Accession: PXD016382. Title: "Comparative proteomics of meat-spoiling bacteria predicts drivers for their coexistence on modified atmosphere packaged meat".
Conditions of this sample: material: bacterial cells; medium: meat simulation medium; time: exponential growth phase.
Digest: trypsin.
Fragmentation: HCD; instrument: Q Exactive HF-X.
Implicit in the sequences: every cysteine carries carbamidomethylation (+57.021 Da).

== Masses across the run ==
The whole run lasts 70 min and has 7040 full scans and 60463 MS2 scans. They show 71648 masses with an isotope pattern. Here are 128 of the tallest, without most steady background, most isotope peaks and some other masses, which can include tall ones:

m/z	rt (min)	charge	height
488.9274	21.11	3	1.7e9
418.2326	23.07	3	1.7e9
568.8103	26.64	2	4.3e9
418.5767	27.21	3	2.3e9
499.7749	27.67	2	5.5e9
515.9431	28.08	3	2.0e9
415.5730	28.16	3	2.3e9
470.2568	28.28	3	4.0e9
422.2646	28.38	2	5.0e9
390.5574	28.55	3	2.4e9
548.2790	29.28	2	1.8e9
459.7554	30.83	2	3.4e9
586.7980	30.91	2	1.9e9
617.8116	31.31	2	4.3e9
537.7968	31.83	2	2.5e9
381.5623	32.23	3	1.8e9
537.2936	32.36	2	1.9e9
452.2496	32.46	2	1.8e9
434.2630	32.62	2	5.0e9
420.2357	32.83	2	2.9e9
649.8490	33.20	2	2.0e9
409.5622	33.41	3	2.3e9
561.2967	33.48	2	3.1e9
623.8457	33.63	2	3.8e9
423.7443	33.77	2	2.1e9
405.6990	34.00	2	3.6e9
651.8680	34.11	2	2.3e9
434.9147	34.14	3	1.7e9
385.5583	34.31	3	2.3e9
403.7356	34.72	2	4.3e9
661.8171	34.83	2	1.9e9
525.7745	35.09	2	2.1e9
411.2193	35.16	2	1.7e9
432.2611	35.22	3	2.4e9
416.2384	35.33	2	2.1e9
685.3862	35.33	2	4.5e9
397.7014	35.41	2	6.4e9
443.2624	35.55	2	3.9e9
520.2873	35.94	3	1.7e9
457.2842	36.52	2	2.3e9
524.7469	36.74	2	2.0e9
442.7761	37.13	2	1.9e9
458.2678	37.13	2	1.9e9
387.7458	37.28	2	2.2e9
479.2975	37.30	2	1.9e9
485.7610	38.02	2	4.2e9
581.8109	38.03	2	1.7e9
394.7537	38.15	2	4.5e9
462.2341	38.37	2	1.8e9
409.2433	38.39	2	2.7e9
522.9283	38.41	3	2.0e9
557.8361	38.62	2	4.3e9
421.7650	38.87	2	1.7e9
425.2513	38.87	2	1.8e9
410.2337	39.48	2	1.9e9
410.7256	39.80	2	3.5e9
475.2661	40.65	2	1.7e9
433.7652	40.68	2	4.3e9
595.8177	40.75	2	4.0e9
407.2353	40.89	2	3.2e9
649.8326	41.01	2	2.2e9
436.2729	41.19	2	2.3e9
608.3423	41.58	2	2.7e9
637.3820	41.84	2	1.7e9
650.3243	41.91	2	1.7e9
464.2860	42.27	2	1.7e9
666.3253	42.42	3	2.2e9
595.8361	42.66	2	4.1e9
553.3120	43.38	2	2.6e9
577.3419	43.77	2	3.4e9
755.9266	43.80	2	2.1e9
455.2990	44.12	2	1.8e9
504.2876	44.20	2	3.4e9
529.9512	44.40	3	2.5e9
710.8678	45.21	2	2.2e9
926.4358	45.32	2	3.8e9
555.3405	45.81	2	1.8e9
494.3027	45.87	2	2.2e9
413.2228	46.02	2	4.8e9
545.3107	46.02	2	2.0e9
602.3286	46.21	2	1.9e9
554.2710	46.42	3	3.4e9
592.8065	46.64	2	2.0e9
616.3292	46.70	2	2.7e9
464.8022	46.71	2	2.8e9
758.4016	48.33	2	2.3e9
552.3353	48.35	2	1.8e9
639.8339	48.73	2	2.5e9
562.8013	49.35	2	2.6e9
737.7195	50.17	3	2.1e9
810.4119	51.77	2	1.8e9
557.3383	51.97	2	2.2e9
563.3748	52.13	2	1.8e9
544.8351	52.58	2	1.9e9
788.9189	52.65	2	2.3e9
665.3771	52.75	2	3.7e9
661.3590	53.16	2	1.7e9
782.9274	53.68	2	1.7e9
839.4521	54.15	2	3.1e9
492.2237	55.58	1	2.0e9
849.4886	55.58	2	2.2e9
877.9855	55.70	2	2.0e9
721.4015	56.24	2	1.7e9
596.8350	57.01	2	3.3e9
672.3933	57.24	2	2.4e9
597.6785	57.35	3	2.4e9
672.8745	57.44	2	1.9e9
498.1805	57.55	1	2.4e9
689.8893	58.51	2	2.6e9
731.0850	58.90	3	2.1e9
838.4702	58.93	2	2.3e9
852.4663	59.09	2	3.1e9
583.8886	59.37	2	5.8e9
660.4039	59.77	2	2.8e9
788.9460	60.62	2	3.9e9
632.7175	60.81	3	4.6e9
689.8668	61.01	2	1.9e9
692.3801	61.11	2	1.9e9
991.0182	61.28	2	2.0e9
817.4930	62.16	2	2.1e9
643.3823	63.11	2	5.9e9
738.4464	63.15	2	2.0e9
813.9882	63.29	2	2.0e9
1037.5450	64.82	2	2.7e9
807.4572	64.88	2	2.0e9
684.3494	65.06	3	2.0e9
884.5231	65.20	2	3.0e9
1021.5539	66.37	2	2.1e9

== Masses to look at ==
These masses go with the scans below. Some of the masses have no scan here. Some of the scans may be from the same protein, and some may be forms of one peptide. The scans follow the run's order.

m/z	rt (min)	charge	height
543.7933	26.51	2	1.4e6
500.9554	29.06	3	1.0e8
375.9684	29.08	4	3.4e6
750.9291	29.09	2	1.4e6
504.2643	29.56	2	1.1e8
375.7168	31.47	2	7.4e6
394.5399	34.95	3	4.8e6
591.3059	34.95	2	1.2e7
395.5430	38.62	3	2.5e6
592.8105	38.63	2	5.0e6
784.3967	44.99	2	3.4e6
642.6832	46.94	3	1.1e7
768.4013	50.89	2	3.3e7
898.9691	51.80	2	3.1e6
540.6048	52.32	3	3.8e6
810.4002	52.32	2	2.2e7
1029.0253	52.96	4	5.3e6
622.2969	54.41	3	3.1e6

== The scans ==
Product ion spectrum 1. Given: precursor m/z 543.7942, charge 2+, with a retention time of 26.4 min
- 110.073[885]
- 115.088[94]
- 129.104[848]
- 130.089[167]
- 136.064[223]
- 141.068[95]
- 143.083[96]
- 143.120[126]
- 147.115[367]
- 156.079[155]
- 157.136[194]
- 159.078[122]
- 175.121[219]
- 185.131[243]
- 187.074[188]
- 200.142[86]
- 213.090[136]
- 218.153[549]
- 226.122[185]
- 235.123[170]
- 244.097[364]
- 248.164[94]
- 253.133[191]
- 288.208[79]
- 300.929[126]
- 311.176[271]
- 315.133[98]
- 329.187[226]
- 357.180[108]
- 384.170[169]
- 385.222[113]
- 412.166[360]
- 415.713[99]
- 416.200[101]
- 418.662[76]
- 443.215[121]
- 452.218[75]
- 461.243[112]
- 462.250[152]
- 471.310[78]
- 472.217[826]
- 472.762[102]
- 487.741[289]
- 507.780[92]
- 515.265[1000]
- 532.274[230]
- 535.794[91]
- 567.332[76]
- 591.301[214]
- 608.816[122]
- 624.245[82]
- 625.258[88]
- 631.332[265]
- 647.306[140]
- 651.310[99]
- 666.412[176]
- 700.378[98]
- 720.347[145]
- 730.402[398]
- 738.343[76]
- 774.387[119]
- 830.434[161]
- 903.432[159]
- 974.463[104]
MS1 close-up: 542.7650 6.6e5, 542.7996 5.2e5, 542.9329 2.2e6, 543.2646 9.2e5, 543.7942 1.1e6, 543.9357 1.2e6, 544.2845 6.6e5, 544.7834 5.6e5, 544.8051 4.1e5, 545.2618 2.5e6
Annotated peaks: imm(H) (110.073), y1-H2O (129.104), y6 (730.402), y1 (147.115), b3 (244.097), y5 (631.332), a4 (329.187), b2 (187.074), y1-NH3 (130.089), a2 (159.078), y3 (385.222), b4 (357.180), y2 (248.164), y5-CH4SO (567.332)
Candidates:
1. ADGIVVM[Oxidation]HTK - 99%

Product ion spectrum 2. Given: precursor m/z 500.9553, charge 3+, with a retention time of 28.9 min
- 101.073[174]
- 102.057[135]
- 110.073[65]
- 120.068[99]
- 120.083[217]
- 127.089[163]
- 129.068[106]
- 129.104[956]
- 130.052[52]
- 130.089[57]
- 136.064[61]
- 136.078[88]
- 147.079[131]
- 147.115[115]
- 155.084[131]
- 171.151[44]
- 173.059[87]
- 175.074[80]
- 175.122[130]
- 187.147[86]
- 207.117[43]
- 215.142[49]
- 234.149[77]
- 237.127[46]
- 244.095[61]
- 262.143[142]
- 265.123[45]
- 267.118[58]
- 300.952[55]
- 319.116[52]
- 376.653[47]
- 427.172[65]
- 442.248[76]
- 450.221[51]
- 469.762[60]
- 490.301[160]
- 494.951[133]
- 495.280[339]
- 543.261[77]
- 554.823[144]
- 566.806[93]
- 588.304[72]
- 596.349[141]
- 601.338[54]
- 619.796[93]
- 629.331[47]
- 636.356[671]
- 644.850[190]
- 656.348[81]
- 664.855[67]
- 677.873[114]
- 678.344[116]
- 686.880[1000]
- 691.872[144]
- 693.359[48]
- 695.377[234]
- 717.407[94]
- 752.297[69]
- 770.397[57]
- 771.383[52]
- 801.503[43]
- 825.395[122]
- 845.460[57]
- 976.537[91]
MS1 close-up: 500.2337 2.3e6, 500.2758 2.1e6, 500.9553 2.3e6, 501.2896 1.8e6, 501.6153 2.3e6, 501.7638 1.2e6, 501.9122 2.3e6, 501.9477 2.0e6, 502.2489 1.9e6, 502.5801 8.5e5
Annotated peaks: y12^2+ (686.880), y11^2+ (636.356), precursor-NH3^3+ (495.280), y9^2+ (490.301), y10^2+ (554.823), imm(E) (102.057), precursor-H2O^3+ (494.951), y1 (175.122), y12-H2O^2+ (677.873), imm(Y) (136.078)
Candidates:
1. KTYEAVGRPLPNR - 99%

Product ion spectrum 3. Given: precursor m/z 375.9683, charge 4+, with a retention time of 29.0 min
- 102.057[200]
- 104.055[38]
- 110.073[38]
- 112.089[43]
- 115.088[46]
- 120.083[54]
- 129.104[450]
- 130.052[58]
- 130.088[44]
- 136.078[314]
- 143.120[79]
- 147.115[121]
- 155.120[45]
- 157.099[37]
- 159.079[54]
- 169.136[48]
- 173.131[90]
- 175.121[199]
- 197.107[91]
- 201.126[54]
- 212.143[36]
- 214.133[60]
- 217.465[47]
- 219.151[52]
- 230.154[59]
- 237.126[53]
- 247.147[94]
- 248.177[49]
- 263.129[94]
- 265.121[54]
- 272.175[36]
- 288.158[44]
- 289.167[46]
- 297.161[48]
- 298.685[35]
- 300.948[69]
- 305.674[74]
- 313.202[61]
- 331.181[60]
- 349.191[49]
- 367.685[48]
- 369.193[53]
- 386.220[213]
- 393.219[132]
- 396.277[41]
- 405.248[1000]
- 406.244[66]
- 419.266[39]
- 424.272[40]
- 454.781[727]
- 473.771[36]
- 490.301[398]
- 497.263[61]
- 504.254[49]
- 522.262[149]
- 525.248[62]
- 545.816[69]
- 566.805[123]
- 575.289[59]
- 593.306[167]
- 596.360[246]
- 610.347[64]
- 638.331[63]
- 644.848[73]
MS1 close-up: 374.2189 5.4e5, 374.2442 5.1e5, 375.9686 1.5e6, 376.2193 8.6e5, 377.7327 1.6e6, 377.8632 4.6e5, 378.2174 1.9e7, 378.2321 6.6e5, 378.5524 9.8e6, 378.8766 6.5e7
Annotated peaks: y7^2+ (405.248), y8^2+ (454.781), internal-VG-CO (129.104), y9^2+ (490.301), imm(Y) (136.078), y5 (596.360), y3 (386.220), imm(E) (102.057), y1 (175.121), b5 (593.306), b4 (522.262), b3 (393.219), y10-H2O^2+ (545.816), internal-VGR (313.202), internal-GR (214.133), b5-H2O (575.289), b2 (230.154), internal-TY (265.121), internal-TY-CO (237.126), y3-NH3 (369.193), b4-H2O (504.254), y2 (289.167), imm(R-NH3) (112.089), internal-GRPL (424.272), internal-VG (157.099), b2-H2O (212.143), y5^2+ (298.685)
Candidates:
1. KTYEAVGRPLPNR - 99%

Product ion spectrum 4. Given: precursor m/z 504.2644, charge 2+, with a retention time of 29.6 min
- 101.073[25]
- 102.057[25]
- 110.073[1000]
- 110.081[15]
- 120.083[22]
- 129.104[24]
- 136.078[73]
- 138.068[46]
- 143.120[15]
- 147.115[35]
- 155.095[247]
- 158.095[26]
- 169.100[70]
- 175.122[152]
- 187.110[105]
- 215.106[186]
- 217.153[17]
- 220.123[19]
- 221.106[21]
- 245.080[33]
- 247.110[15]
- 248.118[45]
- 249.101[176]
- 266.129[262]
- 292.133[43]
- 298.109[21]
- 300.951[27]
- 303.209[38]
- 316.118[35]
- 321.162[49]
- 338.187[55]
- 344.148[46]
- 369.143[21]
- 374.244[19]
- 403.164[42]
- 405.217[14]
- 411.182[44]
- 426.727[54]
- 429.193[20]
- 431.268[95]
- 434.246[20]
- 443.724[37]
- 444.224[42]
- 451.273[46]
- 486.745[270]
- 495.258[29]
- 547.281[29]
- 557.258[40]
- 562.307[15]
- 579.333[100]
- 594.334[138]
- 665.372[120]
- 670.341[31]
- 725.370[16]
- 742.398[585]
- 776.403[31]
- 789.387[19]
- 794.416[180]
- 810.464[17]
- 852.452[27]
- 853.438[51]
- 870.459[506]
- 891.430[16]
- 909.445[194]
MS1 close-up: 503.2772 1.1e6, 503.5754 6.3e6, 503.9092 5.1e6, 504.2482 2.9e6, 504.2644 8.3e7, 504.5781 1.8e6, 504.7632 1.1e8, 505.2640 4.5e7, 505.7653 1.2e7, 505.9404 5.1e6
Annotated peaks: imm(H) (110.073), y5 (742.398), y6 (870.459), b2 (266.129), b2-NH3 (249.101), y1 (175.122), y4 (579.333), imm(Y) (136.078), y2 (338.187), y6-NH3 (853.438), y2-NH3 (321.162), y3 (451.273), b2-H2O (248.118), b3-H2O (411.182), internal-QY (292.133), b4 (557.258), b5 (670.341), precursor-H2O^2+ (495.258), y1-NH3 (158.095), imm(Q) (101.073), y3-NH3 (434.246), b3 (429.193), y5-NH3 (725.370), y4-NH3 (562.307), internal-YQI (405.217)
Candidates:
1. HQYQIYR - 99%

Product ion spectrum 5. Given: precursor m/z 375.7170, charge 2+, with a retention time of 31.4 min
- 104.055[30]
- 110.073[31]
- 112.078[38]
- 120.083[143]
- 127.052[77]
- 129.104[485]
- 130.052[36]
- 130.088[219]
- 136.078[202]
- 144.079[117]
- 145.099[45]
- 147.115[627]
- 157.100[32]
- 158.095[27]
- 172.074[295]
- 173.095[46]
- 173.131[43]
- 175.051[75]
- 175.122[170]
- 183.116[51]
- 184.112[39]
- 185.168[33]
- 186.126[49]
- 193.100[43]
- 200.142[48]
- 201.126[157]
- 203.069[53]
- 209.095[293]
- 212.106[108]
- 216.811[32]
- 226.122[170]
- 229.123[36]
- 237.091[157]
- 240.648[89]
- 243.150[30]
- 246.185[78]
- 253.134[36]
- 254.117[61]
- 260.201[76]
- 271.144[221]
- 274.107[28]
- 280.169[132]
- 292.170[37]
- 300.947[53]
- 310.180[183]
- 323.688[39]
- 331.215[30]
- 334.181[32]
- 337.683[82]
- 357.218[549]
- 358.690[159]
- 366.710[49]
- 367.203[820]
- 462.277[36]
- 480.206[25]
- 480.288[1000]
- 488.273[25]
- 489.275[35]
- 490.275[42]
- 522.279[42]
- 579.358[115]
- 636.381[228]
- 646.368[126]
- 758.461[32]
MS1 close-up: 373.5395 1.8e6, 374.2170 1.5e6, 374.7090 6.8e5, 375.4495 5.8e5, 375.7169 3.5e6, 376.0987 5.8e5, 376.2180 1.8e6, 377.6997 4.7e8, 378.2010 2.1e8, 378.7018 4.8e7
Annotated peaks: y4 (480.288), y3 (367.203), y1 (147.115), y1-H2O (129.104), b2 (172.074), y6 (636.381), b3 (271.144), y1-NH3 (130.088), imm(Y) (136.078), y2 (310.180), a2 (144.079), y5 (579.358), y4^2+ (240.648), b3-NH3 (254.117), precursor-H2O^2+ (366.710), y2-H2O (292.170), y4-H2O (462.277), b3-H2O (253.134), internal-IGY (334.181), internal-GV (157.100), a3 (243.150)
Candidates:
1. NGVIGYK - 99%

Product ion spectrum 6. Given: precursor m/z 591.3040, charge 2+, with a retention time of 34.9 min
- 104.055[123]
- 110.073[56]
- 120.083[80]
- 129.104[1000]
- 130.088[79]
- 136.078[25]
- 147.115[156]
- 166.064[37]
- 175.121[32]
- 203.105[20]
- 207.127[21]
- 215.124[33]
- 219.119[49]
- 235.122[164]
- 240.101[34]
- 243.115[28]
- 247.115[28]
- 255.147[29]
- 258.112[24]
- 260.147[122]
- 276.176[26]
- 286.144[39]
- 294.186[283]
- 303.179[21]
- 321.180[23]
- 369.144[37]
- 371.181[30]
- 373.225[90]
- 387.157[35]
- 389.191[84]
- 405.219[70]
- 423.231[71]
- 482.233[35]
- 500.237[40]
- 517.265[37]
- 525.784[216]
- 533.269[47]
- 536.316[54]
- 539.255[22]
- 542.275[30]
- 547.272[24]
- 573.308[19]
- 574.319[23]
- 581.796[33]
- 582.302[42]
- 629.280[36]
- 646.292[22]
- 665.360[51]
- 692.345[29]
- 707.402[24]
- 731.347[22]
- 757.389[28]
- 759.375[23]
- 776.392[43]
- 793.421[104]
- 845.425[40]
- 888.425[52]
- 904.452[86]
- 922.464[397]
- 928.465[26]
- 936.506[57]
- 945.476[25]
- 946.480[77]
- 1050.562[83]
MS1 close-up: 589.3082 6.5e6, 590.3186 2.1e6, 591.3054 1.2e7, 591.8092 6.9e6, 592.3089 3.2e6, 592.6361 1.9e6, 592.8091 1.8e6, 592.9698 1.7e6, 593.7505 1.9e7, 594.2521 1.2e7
Annotated peaks: y1-H2O (129.104), y7 (922.464), y2 (294.186), y8^2+ (525.784), y1 (147.115), imm(M) (104.055), b2 (260.147), y6 (793.421), y7-H2O (904.452), b3 (389.191), y8 (1050.562), imm(F) (120.083), y1-NH3 (130.088), y3 (423.231), y3-H2O (405.219), y4 (536.316), b7 (888.425), y5 (665.360), y6-NH3 (776.392), precursor-H2O^2+ (582.302), internal-EQE-H2O (369.144), internal-EQE (387.157), internal-EQ-H2O (240.101), b3-H2O (371.181), y2-H2O (276.176), internal-EQ (258.112), b6 (759.375), b5 (646.292)
Candidates:
1. MKEQEIEFK - 99%

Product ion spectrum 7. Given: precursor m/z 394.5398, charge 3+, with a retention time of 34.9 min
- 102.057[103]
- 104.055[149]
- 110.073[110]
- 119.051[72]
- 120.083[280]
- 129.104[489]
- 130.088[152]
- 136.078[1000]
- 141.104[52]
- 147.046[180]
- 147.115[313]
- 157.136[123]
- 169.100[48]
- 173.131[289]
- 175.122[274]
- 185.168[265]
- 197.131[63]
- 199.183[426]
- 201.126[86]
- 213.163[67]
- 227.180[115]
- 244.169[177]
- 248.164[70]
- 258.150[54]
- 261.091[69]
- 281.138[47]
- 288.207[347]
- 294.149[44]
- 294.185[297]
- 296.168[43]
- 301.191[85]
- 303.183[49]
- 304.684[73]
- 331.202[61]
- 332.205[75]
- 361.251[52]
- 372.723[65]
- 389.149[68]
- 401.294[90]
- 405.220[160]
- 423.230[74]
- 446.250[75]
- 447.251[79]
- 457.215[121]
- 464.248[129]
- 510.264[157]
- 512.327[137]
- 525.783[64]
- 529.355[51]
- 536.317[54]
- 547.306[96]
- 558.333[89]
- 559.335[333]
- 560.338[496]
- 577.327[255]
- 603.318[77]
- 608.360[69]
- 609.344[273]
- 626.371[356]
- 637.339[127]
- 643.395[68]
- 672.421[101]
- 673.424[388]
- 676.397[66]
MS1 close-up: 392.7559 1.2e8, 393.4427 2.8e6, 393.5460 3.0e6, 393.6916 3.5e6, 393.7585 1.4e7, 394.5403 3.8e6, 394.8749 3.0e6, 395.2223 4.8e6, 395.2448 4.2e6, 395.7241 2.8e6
The same neutral mass as scan 6, in a different charge state and at about the same time. Shared peaks include scan 6's y1, y2, y3, y4 and y8^2+.
Annotated peaks: y1-H2O (129.104), y1 (147.115), y2 (294.185), imm(F) (120.083), y3-H2O (405.220), y1-NH3 (130.088), imm(M) (104.055), imm(E) (102.057), y3 (423.230), y8^2+ (525.783), y4 (536.317)
Candidates:
1. MKEQEIEFK - 90%

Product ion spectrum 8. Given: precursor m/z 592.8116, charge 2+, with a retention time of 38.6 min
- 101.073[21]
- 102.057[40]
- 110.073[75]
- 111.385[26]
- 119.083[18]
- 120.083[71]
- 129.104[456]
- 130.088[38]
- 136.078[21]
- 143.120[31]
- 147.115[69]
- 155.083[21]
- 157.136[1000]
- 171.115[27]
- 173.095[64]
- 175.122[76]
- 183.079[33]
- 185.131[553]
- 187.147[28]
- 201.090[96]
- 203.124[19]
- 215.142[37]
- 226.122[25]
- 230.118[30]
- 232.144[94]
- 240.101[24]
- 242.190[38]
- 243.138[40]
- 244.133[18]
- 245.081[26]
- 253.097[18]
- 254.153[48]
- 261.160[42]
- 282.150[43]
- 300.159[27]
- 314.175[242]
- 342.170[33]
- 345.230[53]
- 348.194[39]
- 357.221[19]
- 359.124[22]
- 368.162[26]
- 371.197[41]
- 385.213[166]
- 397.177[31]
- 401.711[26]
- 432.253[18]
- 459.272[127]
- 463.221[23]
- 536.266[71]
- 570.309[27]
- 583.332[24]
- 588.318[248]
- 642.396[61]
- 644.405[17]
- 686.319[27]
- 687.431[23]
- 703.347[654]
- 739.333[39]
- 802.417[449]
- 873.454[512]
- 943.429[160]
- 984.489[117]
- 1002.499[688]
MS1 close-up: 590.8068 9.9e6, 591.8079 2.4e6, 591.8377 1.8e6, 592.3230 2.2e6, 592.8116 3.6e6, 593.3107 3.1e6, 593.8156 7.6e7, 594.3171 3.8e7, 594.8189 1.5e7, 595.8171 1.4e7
Annotated peaks: y1-H2O (129.104), y8 (943.429), y9^2+ (536.266), imm(F) (120.083), y1 (147.115), y2 (261.160), imm(E) (102.057), y6 (739.333), y3 (348.194), b2 (242.190), y1-NH3 (130.088), y4 (463.221), y2-NH3 (244.133)
Candidates:
1. LKGFFEDSNK - 90%

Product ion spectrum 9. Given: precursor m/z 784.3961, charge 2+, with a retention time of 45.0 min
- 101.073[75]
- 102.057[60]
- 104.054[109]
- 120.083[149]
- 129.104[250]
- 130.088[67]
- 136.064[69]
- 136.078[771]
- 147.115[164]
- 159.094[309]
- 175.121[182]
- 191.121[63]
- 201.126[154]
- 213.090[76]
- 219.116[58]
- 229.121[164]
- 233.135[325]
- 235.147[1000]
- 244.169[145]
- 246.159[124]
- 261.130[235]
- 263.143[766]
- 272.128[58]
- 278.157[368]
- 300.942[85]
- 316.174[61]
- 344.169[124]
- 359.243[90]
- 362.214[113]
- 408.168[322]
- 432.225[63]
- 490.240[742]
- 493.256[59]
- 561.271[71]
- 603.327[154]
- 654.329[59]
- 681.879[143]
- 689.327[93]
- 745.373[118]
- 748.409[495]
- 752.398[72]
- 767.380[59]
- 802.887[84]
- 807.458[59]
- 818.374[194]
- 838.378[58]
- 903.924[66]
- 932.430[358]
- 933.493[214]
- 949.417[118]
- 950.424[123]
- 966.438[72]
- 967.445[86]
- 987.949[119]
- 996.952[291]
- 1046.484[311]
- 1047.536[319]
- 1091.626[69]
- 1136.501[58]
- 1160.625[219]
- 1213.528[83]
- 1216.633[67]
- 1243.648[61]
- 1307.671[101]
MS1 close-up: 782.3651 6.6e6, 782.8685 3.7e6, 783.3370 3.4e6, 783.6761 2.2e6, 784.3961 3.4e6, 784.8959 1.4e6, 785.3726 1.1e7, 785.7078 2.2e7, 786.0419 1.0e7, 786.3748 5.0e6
Annotated peaks: imm(Y) (136.078), y6 (748.409), a2 (233.135), b3 (408.168), y9 (1047.536), b2 (261.130), y10 (1160.625), y8 (933.493), y1 (175.121), y2 (246.159), b3-CH4SO (344.169), imm(M) (104.054), y11 (1307.671), y3 (359.243), imm(Q) (101.073), precursor-CH4SO^2+ (752.398), imm(E) (102.057), y11^2+ (654.329)
Candidates:
1. M[Oxidation]LM[Oxidation]INGQPYEIAR - 99%
Probably co-isolated: IGETHDGGAQMDWMEQEQER/3 at m/z 783.01, with y3 (432.225), y4 (561.271), y5 (689.327), y6 (818.374), b9 (838.378), y7 (949.417), b10 (966.438)

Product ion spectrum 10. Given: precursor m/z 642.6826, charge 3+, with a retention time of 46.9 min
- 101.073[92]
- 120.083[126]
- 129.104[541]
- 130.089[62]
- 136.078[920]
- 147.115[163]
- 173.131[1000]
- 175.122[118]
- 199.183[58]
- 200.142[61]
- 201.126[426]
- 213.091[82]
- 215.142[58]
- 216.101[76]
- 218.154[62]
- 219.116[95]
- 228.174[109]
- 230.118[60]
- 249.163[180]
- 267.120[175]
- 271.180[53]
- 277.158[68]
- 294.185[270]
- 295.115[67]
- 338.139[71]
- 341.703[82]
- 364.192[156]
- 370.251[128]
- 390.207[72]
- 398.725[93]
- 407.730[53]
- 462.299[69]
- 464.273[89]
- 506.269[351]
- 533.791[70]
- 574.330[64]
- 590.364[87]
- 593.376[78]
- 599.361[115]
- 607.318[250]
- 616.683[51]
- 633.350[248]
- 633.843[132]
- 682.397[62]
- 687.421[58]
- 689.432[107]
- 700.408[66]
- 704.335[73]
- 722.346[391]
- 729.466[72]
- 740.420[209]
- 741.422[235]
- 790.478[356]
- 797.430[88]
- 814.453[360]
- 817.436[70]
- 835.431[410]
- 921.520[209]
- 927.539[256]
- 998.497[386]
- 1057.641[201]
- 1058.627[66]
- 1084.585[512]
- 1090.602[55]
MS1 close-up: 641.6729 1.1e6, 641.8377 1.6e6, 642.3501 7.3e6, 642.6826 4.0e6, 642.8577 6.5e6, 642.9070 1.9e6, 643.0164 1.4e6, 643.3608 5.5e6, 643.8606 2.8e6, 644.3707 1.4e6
Annotated peaks: imm(Y) (136.078), y1-H2O (129.104), y7 (835.431), y6 (722.346), y8 (998.497), b7 (814.453), y4 (506.269), y2 (294.185), b8 (927.539), y5 (607.318), y1 (147.115), b3 (370.251), imm(F) (120.083), b5 (599.361), b7-H2O^2+ (398.725), imm(Q) (101.073), b8^2+ (464.273), b7-NH3 (797.430), b6-H2O^2+ (341.703), internal-PD (213.091), internal-TN (216.101), y6-H2O (704.335), y2-NH3 (277.158), b6 (700.408), b6-H2O (682.397), y1-NH3 (130.089), internal-TQ (230.118), internal-IT (215.142), b9 (1090.602), b7^2+ (407.730)
Candidates:
1. KQITQTNIYLDTPDFK as its M+1 isotope - 99%

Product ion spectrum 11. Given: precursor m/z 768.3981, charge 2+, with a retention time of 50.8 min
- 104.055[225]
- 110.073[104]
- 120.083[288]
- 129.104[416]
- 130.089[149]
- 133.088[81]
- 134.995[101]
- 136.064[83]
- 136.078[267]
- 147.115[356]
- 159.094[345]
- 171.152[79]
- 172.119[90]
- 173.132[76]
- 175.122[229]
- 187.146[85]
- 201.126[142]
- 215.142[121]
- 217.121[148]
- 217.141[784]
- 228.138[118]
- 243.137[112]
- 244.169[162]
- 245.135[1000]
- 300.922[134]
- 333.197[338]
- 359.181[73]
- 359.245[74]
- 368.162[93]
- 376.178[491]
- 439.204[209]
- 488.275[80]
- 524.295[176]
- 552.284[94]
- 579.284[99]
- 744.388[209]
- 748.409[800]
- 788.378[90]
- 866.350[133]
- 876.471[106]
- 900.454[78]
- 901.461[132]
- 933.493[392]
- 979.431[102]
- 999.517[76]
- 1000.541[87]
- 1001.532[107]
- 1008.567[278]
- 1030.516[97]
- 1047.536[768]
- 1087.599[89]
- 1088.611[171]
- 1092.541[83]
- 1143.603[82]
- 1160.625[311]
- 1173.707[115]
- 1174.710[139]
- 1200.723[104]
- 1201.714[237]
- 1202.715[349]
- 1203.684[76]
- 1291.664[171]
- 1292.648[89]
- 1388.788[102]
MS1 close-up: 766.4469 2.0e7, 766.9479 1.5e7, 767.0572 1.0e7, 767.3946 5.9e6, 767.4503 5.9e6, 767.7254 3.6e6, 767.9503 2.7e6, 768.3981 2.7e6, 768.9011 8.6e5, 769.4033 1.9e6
Compared with scan 9, the neutral mass is about 32.00 Da lighter. Recurring here: that scan's y1, y3, y6, y8, y9 and y10. Moved by the same mass: that scan's b3 to 376.178.
Annotated peaks: b2 (245.135), y6 (748.409), a2 (217.141), y9 (1047.536), b3 (376.178), y8 (933.493), y10 (1160.625), imm(Y) (136.078), y1 (175.122), imm(M) (104.055), y11 (1291.664), internal-EI-CO (215.142), internal-IN (228.138), internal-EI (243.137), y7 (876.471), y10-NH3 (1143.603), y3 (359.245), internal-MIN (359.181)
Candidates:
1. MLMINGQPYEIAR - 99%

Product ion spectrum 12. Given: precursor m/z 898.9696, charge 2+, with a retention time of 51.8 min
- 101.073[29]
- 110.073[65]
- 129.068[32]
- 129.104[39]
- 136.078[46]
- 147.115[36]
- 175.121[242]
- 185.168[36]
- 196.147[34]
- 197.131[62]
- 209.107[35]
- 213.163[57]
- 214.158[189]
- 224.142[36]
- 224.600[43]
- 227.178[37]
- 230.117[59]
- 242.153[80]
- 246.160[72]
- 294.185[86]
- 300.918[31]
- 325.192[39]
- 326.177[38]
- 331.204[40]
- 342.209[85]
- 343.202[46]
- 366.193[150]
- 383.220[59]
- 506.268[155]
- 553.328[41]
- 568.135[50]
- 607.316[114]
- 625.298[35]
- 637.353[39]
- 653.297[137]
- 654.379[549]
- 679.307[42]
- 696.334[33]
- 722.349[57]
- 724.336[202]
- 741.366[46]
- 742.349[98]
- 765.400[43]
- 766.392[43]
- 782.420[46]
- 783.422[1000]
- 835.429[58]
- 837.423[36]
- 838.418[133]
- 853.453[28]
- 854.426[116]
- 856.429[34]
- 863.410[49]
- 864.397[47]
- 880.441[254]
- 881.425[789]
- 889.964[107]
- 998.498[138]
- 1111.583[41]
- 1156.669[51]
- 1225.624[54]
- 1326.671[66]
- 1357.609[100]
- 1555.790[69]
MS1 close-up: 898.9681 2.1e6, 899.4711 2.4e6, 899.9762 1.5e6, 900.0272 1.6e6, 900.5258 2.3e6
Annotated peaks: a2 (214.158), y4 (506.268), y8 (998.498), y5 (607.316), precursor-H2O^2+ (889.964), y2 (294.185), b2 (242.153), y13 (1555.790), y11 (1326.671), y7 (835.429), y6 (722.349), y10 (1225.624), imm(Y) (136.078), b7-NH3 (782.420), b3 (343.202), y9 (1111.583), b3-H2O (325.192), y1-H2O (129.104), b3-NH3 (326.177), y1 (147.115), b2-H2O (224.142), a1 (101.073)
Candidates:
1. QITQTNIYLDTPDFK - 99%

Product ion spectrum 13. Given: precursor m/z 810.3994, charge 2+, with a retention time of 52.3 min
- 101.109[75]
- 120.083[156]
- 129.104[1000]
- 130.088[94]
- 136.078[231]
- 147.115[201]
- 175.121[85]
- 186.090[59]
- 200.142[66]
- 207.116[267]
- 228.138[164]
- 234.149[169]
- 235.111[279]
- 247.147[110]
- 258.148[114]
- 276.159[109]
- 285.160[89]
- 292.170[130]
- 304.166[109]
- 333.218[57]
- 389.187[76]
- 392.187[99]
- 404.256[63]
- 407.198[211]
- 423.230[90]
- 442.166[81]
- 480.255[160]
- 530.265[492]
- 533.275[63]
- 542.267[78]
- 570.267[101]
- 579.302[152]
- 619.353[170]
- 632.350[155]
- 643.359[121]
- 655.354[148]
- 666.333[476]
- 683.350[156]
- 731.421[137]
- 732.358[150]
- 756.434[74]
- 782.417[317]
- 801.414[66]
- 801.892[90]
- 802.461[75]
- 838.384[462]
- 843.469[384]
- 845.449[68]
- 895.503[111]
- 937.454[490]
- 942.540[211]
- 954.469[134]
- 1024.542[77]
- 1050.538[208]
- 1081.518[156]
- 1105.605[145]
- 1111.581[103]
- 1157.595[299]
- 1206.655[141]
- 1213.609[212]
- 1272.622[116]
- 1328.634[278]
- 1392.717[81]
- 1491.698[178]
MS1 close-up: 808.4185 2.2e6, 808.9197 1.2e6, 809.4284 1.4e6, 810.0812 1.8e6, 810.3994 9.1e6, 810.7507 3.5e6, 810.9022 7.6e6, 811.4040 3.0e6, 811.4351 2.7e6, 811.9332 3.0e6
Annotated peaks: y1-H2O (129.104), y8 (937.454), y5 (666.333), y7 (838.384), b6 (782.417), y11 (1328.634), imm(Y) (136.078), y10 (1213.609), b3 (407.198), y9 (1050.538), y1 (147.115), y12 (1491.698), y4 (480.255), imm(F) (120.083), b5 (683.350), a5 (655.354), b8 (954.469), b2 (292.170), y2-H2O (258.148), y2 (276.159), b4 (570.267), internal-DYI (392.187), y1-NH3 (130.088), precursor-NH3^2+ (801.892), y3 (423.230), internal-YDY (442.166), a4 (542.267), b3-H2O (389.187), a1 (101.109)
Candidates:
1. KYDYIVGDWGFEK - 99%
Probably co-isolated: KFDAAVVANADNTSELYSQAVSK/3 at m/z 810.08, with y2 (234.149), y3 (333.218), y4 (404.256), b5 (533.275), y6 (619.353), b6 (632.350), b7 (731.421), b8 (802.461), y8 (895.503), y9 (1024.542), y10 (1111.581)

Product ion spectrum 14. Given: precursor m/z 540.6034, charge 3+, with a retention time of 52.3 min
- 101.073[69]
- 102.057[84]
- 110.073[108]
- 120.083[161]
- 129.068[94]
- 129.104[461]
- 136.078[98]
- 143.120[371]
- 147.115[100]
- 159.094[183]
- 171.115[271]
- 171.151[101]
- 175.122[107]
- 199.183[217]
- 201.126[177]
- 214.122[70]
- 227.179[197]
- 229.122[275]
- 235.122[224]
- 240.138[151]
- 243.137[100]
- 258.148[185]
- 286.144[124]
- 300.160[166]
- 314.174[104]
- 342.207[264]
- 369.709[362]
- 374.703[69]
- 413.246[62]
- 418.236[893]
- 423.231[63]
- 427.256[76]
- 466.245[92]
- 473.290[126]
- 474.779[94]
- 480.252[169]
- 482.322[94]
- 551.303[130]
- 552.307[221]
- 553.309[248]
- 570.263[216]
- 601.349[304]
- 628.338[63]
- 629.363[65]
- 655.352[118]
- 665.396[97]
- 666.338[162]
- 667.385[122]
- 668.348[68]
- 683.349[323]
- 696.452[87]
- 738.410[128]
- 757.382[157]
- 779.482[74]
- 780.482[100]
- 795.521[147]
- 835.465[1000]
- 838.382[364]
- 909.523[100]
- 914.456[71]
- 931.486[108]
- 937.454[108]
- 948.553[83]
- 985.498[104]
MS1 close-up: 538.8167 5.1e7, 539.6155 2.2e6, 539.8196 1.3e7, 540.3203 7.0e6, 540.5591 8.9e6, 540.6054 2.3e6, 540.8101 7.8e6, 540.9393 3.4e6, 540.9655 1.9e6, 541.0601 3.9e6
Same neutral mass as scan 13, at another charge and at about the same time. The peaks in common include scan 13's b4, b5, y1, y3, y4, y5, y7 and y8.
Annotated peaks: y1-H2O (129.104), y7 (838.382), b5 (683.349), b4 (570.263), y2-H2O (258.148), imm(W) (159.094), y4 (480.252), y5 (666.338), imm(F) (120.083), a5 (655.352), y8 (937.454), y1 (147.115), imm(Y) (136.078), imm(E) (102.057), y3 (423.231)
Candidates:
1. KYDYIVGDWGFEK - 99%

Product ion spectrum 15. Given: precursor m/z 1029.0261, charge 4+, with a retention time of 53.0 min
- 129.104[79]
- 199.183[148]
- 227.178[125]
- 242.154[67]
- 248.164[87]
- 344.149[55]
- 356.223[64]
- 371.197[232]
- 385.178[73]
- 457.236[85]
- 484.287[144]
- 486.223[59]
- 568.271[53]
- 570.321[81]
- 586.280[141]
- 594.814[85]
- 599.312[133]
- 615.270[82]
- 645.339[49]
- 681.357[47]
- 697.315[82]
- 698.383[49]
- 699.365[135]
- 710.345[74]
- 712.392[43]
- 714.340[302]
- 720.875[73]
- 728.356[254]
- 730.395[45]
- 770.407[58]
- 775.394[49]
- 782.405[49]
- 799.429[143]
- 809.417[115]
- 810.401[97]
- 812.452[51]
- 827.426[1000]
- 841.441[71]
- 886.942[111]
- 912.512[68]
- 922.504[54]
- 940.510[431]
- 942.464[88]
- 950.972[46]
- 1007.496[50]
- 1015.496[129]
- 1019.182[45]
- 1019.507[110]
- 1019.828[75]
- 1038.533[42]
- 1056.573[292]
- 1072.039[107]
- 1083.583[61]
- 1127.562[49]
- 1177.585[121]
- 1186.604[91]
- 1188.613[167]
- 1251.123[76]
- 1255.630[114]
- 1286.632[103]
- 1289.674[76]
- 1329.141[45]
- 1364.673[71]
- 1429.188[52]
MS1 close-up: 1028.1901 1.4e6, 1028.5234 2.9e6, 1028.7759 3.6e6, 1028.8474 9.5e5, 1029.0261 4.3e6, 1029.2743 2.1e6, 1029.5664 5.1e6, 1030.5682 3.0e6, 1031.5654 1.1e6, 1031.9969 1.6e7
Annotated peaks: b10 (1056.573), internal-QLE (371.197), y18^2+ (1015.496), y21-H2O^2+ (1177.585), y16^2+ (886.942), y19^2+ (1072.039), y23^2+ (1286.632), y17-NH3^2+ (942.464), y2 (248.164), internal-VEEV (457.236), y1-H2O (129.104), y22^2+ (1251.123), b14^2+ (720.875), internal-PTEG (385.178), y25^2+ (1364.673), b15^2+ (770.407), y26^2+ (1429.188), y9 (1007.496), b7 (775.394), y20-NH3^2+ (1127.562), y17^2+ (950.972)
Candidates:
1. KLPMSM[Oxidation]APALPTEGVAETQLEQPTEITSHSVEEVTDTK as its M+2 isotope - 55%
2. KLPM[Oxidation]SMAPALPTEGVAETQLEQPTEITSHSVEEVTDTK as its M+2 isotope - 35%
Positional isomers that this scan does not fully resolve.

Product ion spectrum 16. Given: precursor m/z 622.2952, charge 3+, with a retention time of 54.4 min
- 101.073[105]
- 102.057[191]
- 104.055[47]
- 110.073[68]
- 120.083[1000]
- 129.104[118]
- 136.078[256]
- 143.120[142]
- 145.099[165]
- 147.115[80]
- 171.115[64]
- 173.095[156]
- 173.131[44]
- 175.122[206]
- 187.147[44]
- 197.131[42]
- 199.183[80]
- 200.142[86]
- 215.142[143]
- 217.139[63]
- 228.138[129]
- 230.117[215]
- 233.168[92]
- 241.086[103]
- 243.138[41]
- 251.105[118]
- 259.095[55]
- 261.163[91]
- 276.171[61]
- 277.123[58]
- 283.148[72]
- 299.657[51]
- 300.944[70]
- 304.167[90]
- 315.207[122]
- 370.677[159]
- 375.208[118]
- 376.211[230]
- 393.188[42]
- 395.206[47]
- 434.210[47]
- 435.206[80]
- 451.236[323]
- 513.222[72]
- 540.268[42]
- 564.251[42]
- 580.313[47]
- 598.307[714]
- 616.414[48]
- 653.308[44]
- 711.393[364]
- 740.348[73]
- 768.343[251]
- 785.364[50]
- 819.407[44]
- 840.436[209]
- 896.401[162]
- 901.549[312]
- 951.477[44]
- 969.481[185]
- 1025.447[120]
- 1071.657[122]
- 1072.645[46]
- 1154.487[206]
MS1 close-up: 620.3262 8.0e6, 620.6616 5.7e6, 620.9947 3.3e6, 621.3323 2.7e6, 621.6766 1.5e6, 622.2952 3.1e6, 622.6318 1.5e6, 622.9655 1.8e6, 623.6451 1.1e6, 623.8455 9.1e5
Annotated peaks: imm(F) (120.083), y4 (598.307), y5 (711.393), y3 (451.236), imm(Y) (136.078), b6 (768.343), y6 (840.436), b9 (1154.487), y1 (175.122), imm(E) (102.057), y7 (969.481), b7 (896.401), internal-EI-CO (215.142), b8 (1025.447), a2 (251.105), imm(Q) (101.073), internal-EE-H2O (241.086), internal-IF-CO (233.168), internal-IF (261.163), y2 (304.167), b3 (435.206), a6 (740.348), b8^2+ (513.222), internal-FE (277.123), internal-EE (259.095), y4^2+ (299.657), y3-NH3 (434.210), y7-H2O (951.477), b4 (564.251), y8-H2O^2+ (540.268), internal-EI (243.138)
Candidates:
1. DYREGFQEEIFFER - 99%

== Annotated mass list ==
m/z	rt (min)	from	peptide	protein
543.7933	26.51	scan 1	ADGIVVM[Oxidation]HTK	dfrA
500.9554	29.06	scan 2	KTYEAVGRPLPNR	dfrA
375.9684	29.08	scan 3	KTYEAVGRPLPNR	dfrA
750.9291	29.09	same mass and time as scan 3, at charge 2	KTYEAVGRPLPNR	dfrA
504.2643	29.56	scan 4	HQYQIYR	dfrA
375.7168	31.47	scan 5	NGVIGYK	dfrA
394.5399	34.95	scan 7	MKEQEIEFK	CYTH domain-containing protein (A0A291KED7)
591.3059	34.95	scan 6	MKEQEIEFK	CYTH domain-containing protein (A0A291KED7)
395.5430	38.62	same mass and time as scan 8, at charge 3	LKGFFEDSNK	DUF1027 domain-containing protein (A0A1D2LL36)
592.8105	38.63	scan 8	LKGFFEDSNK	DUF1027 domain-containing protein (A0A1D2LL36)
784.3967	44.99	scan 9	M[Oxidation]LM[Oxidation]INGQPYEIAR	DUF1027 domain-containing protein (A0A1D2LL36)
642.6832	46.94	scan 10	KQITQTNIYLDTPDFK as its M+1 isotope	CYTH domain-containing protein (A0A291KED7)
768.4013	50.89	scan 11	MLMINGQPYEIAR	DUF1027 domain-containing protein (A0A1D2LL36)
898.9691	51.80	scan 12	QITQTNIYLDTPDFK	CYTH domain-containing protein (A0A291KED7)
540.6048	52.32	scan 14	KYDYIVGDWGFEK	DUF1027 domain-containing protein (A0A1D2LL36)
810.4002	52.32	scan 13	KYDYIVGDWGFEK	DUF1027 domain-containing protein (A0A1D2LL36)
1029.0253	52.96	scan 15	KLPMSM[Oxidation]APALPTEGVAETQLEQPTEITSHSVEEVTDTK as its M+2 isotope (site uncertain)	DUF1027 domain-containing protein (A0A1D2LL36)
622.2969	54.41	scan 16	DYREGFQEEIFFER	DUF1027 domain-containing protein (A0A1D2LL36)

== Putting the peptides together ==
- Scans 1, 2, 3, 4 and 5: 4 peptides of Dihydrofolate reductase (dfrA, A0A1D2KV79). These scans cover residues 11-17, 45-57, 70-79 and 153-159 of its 161 residues.
- Scans 6, 7, 10 and 12: 3 peptides of CYTH domain-containing protein (CNY62_03085, A0A291KED7). These scans cover residues 1-9 and 30-45 of its 193 residues.
- Scans 8, 9, 11, 13, 14, 15 and 16: 5 peptides of DUF1027 domain-containing protein (BTBSAS_10106, A0A1D2LL36). These scans cover residues 1-27, 34-46, 49-58 and 88-125 of its 135 residues.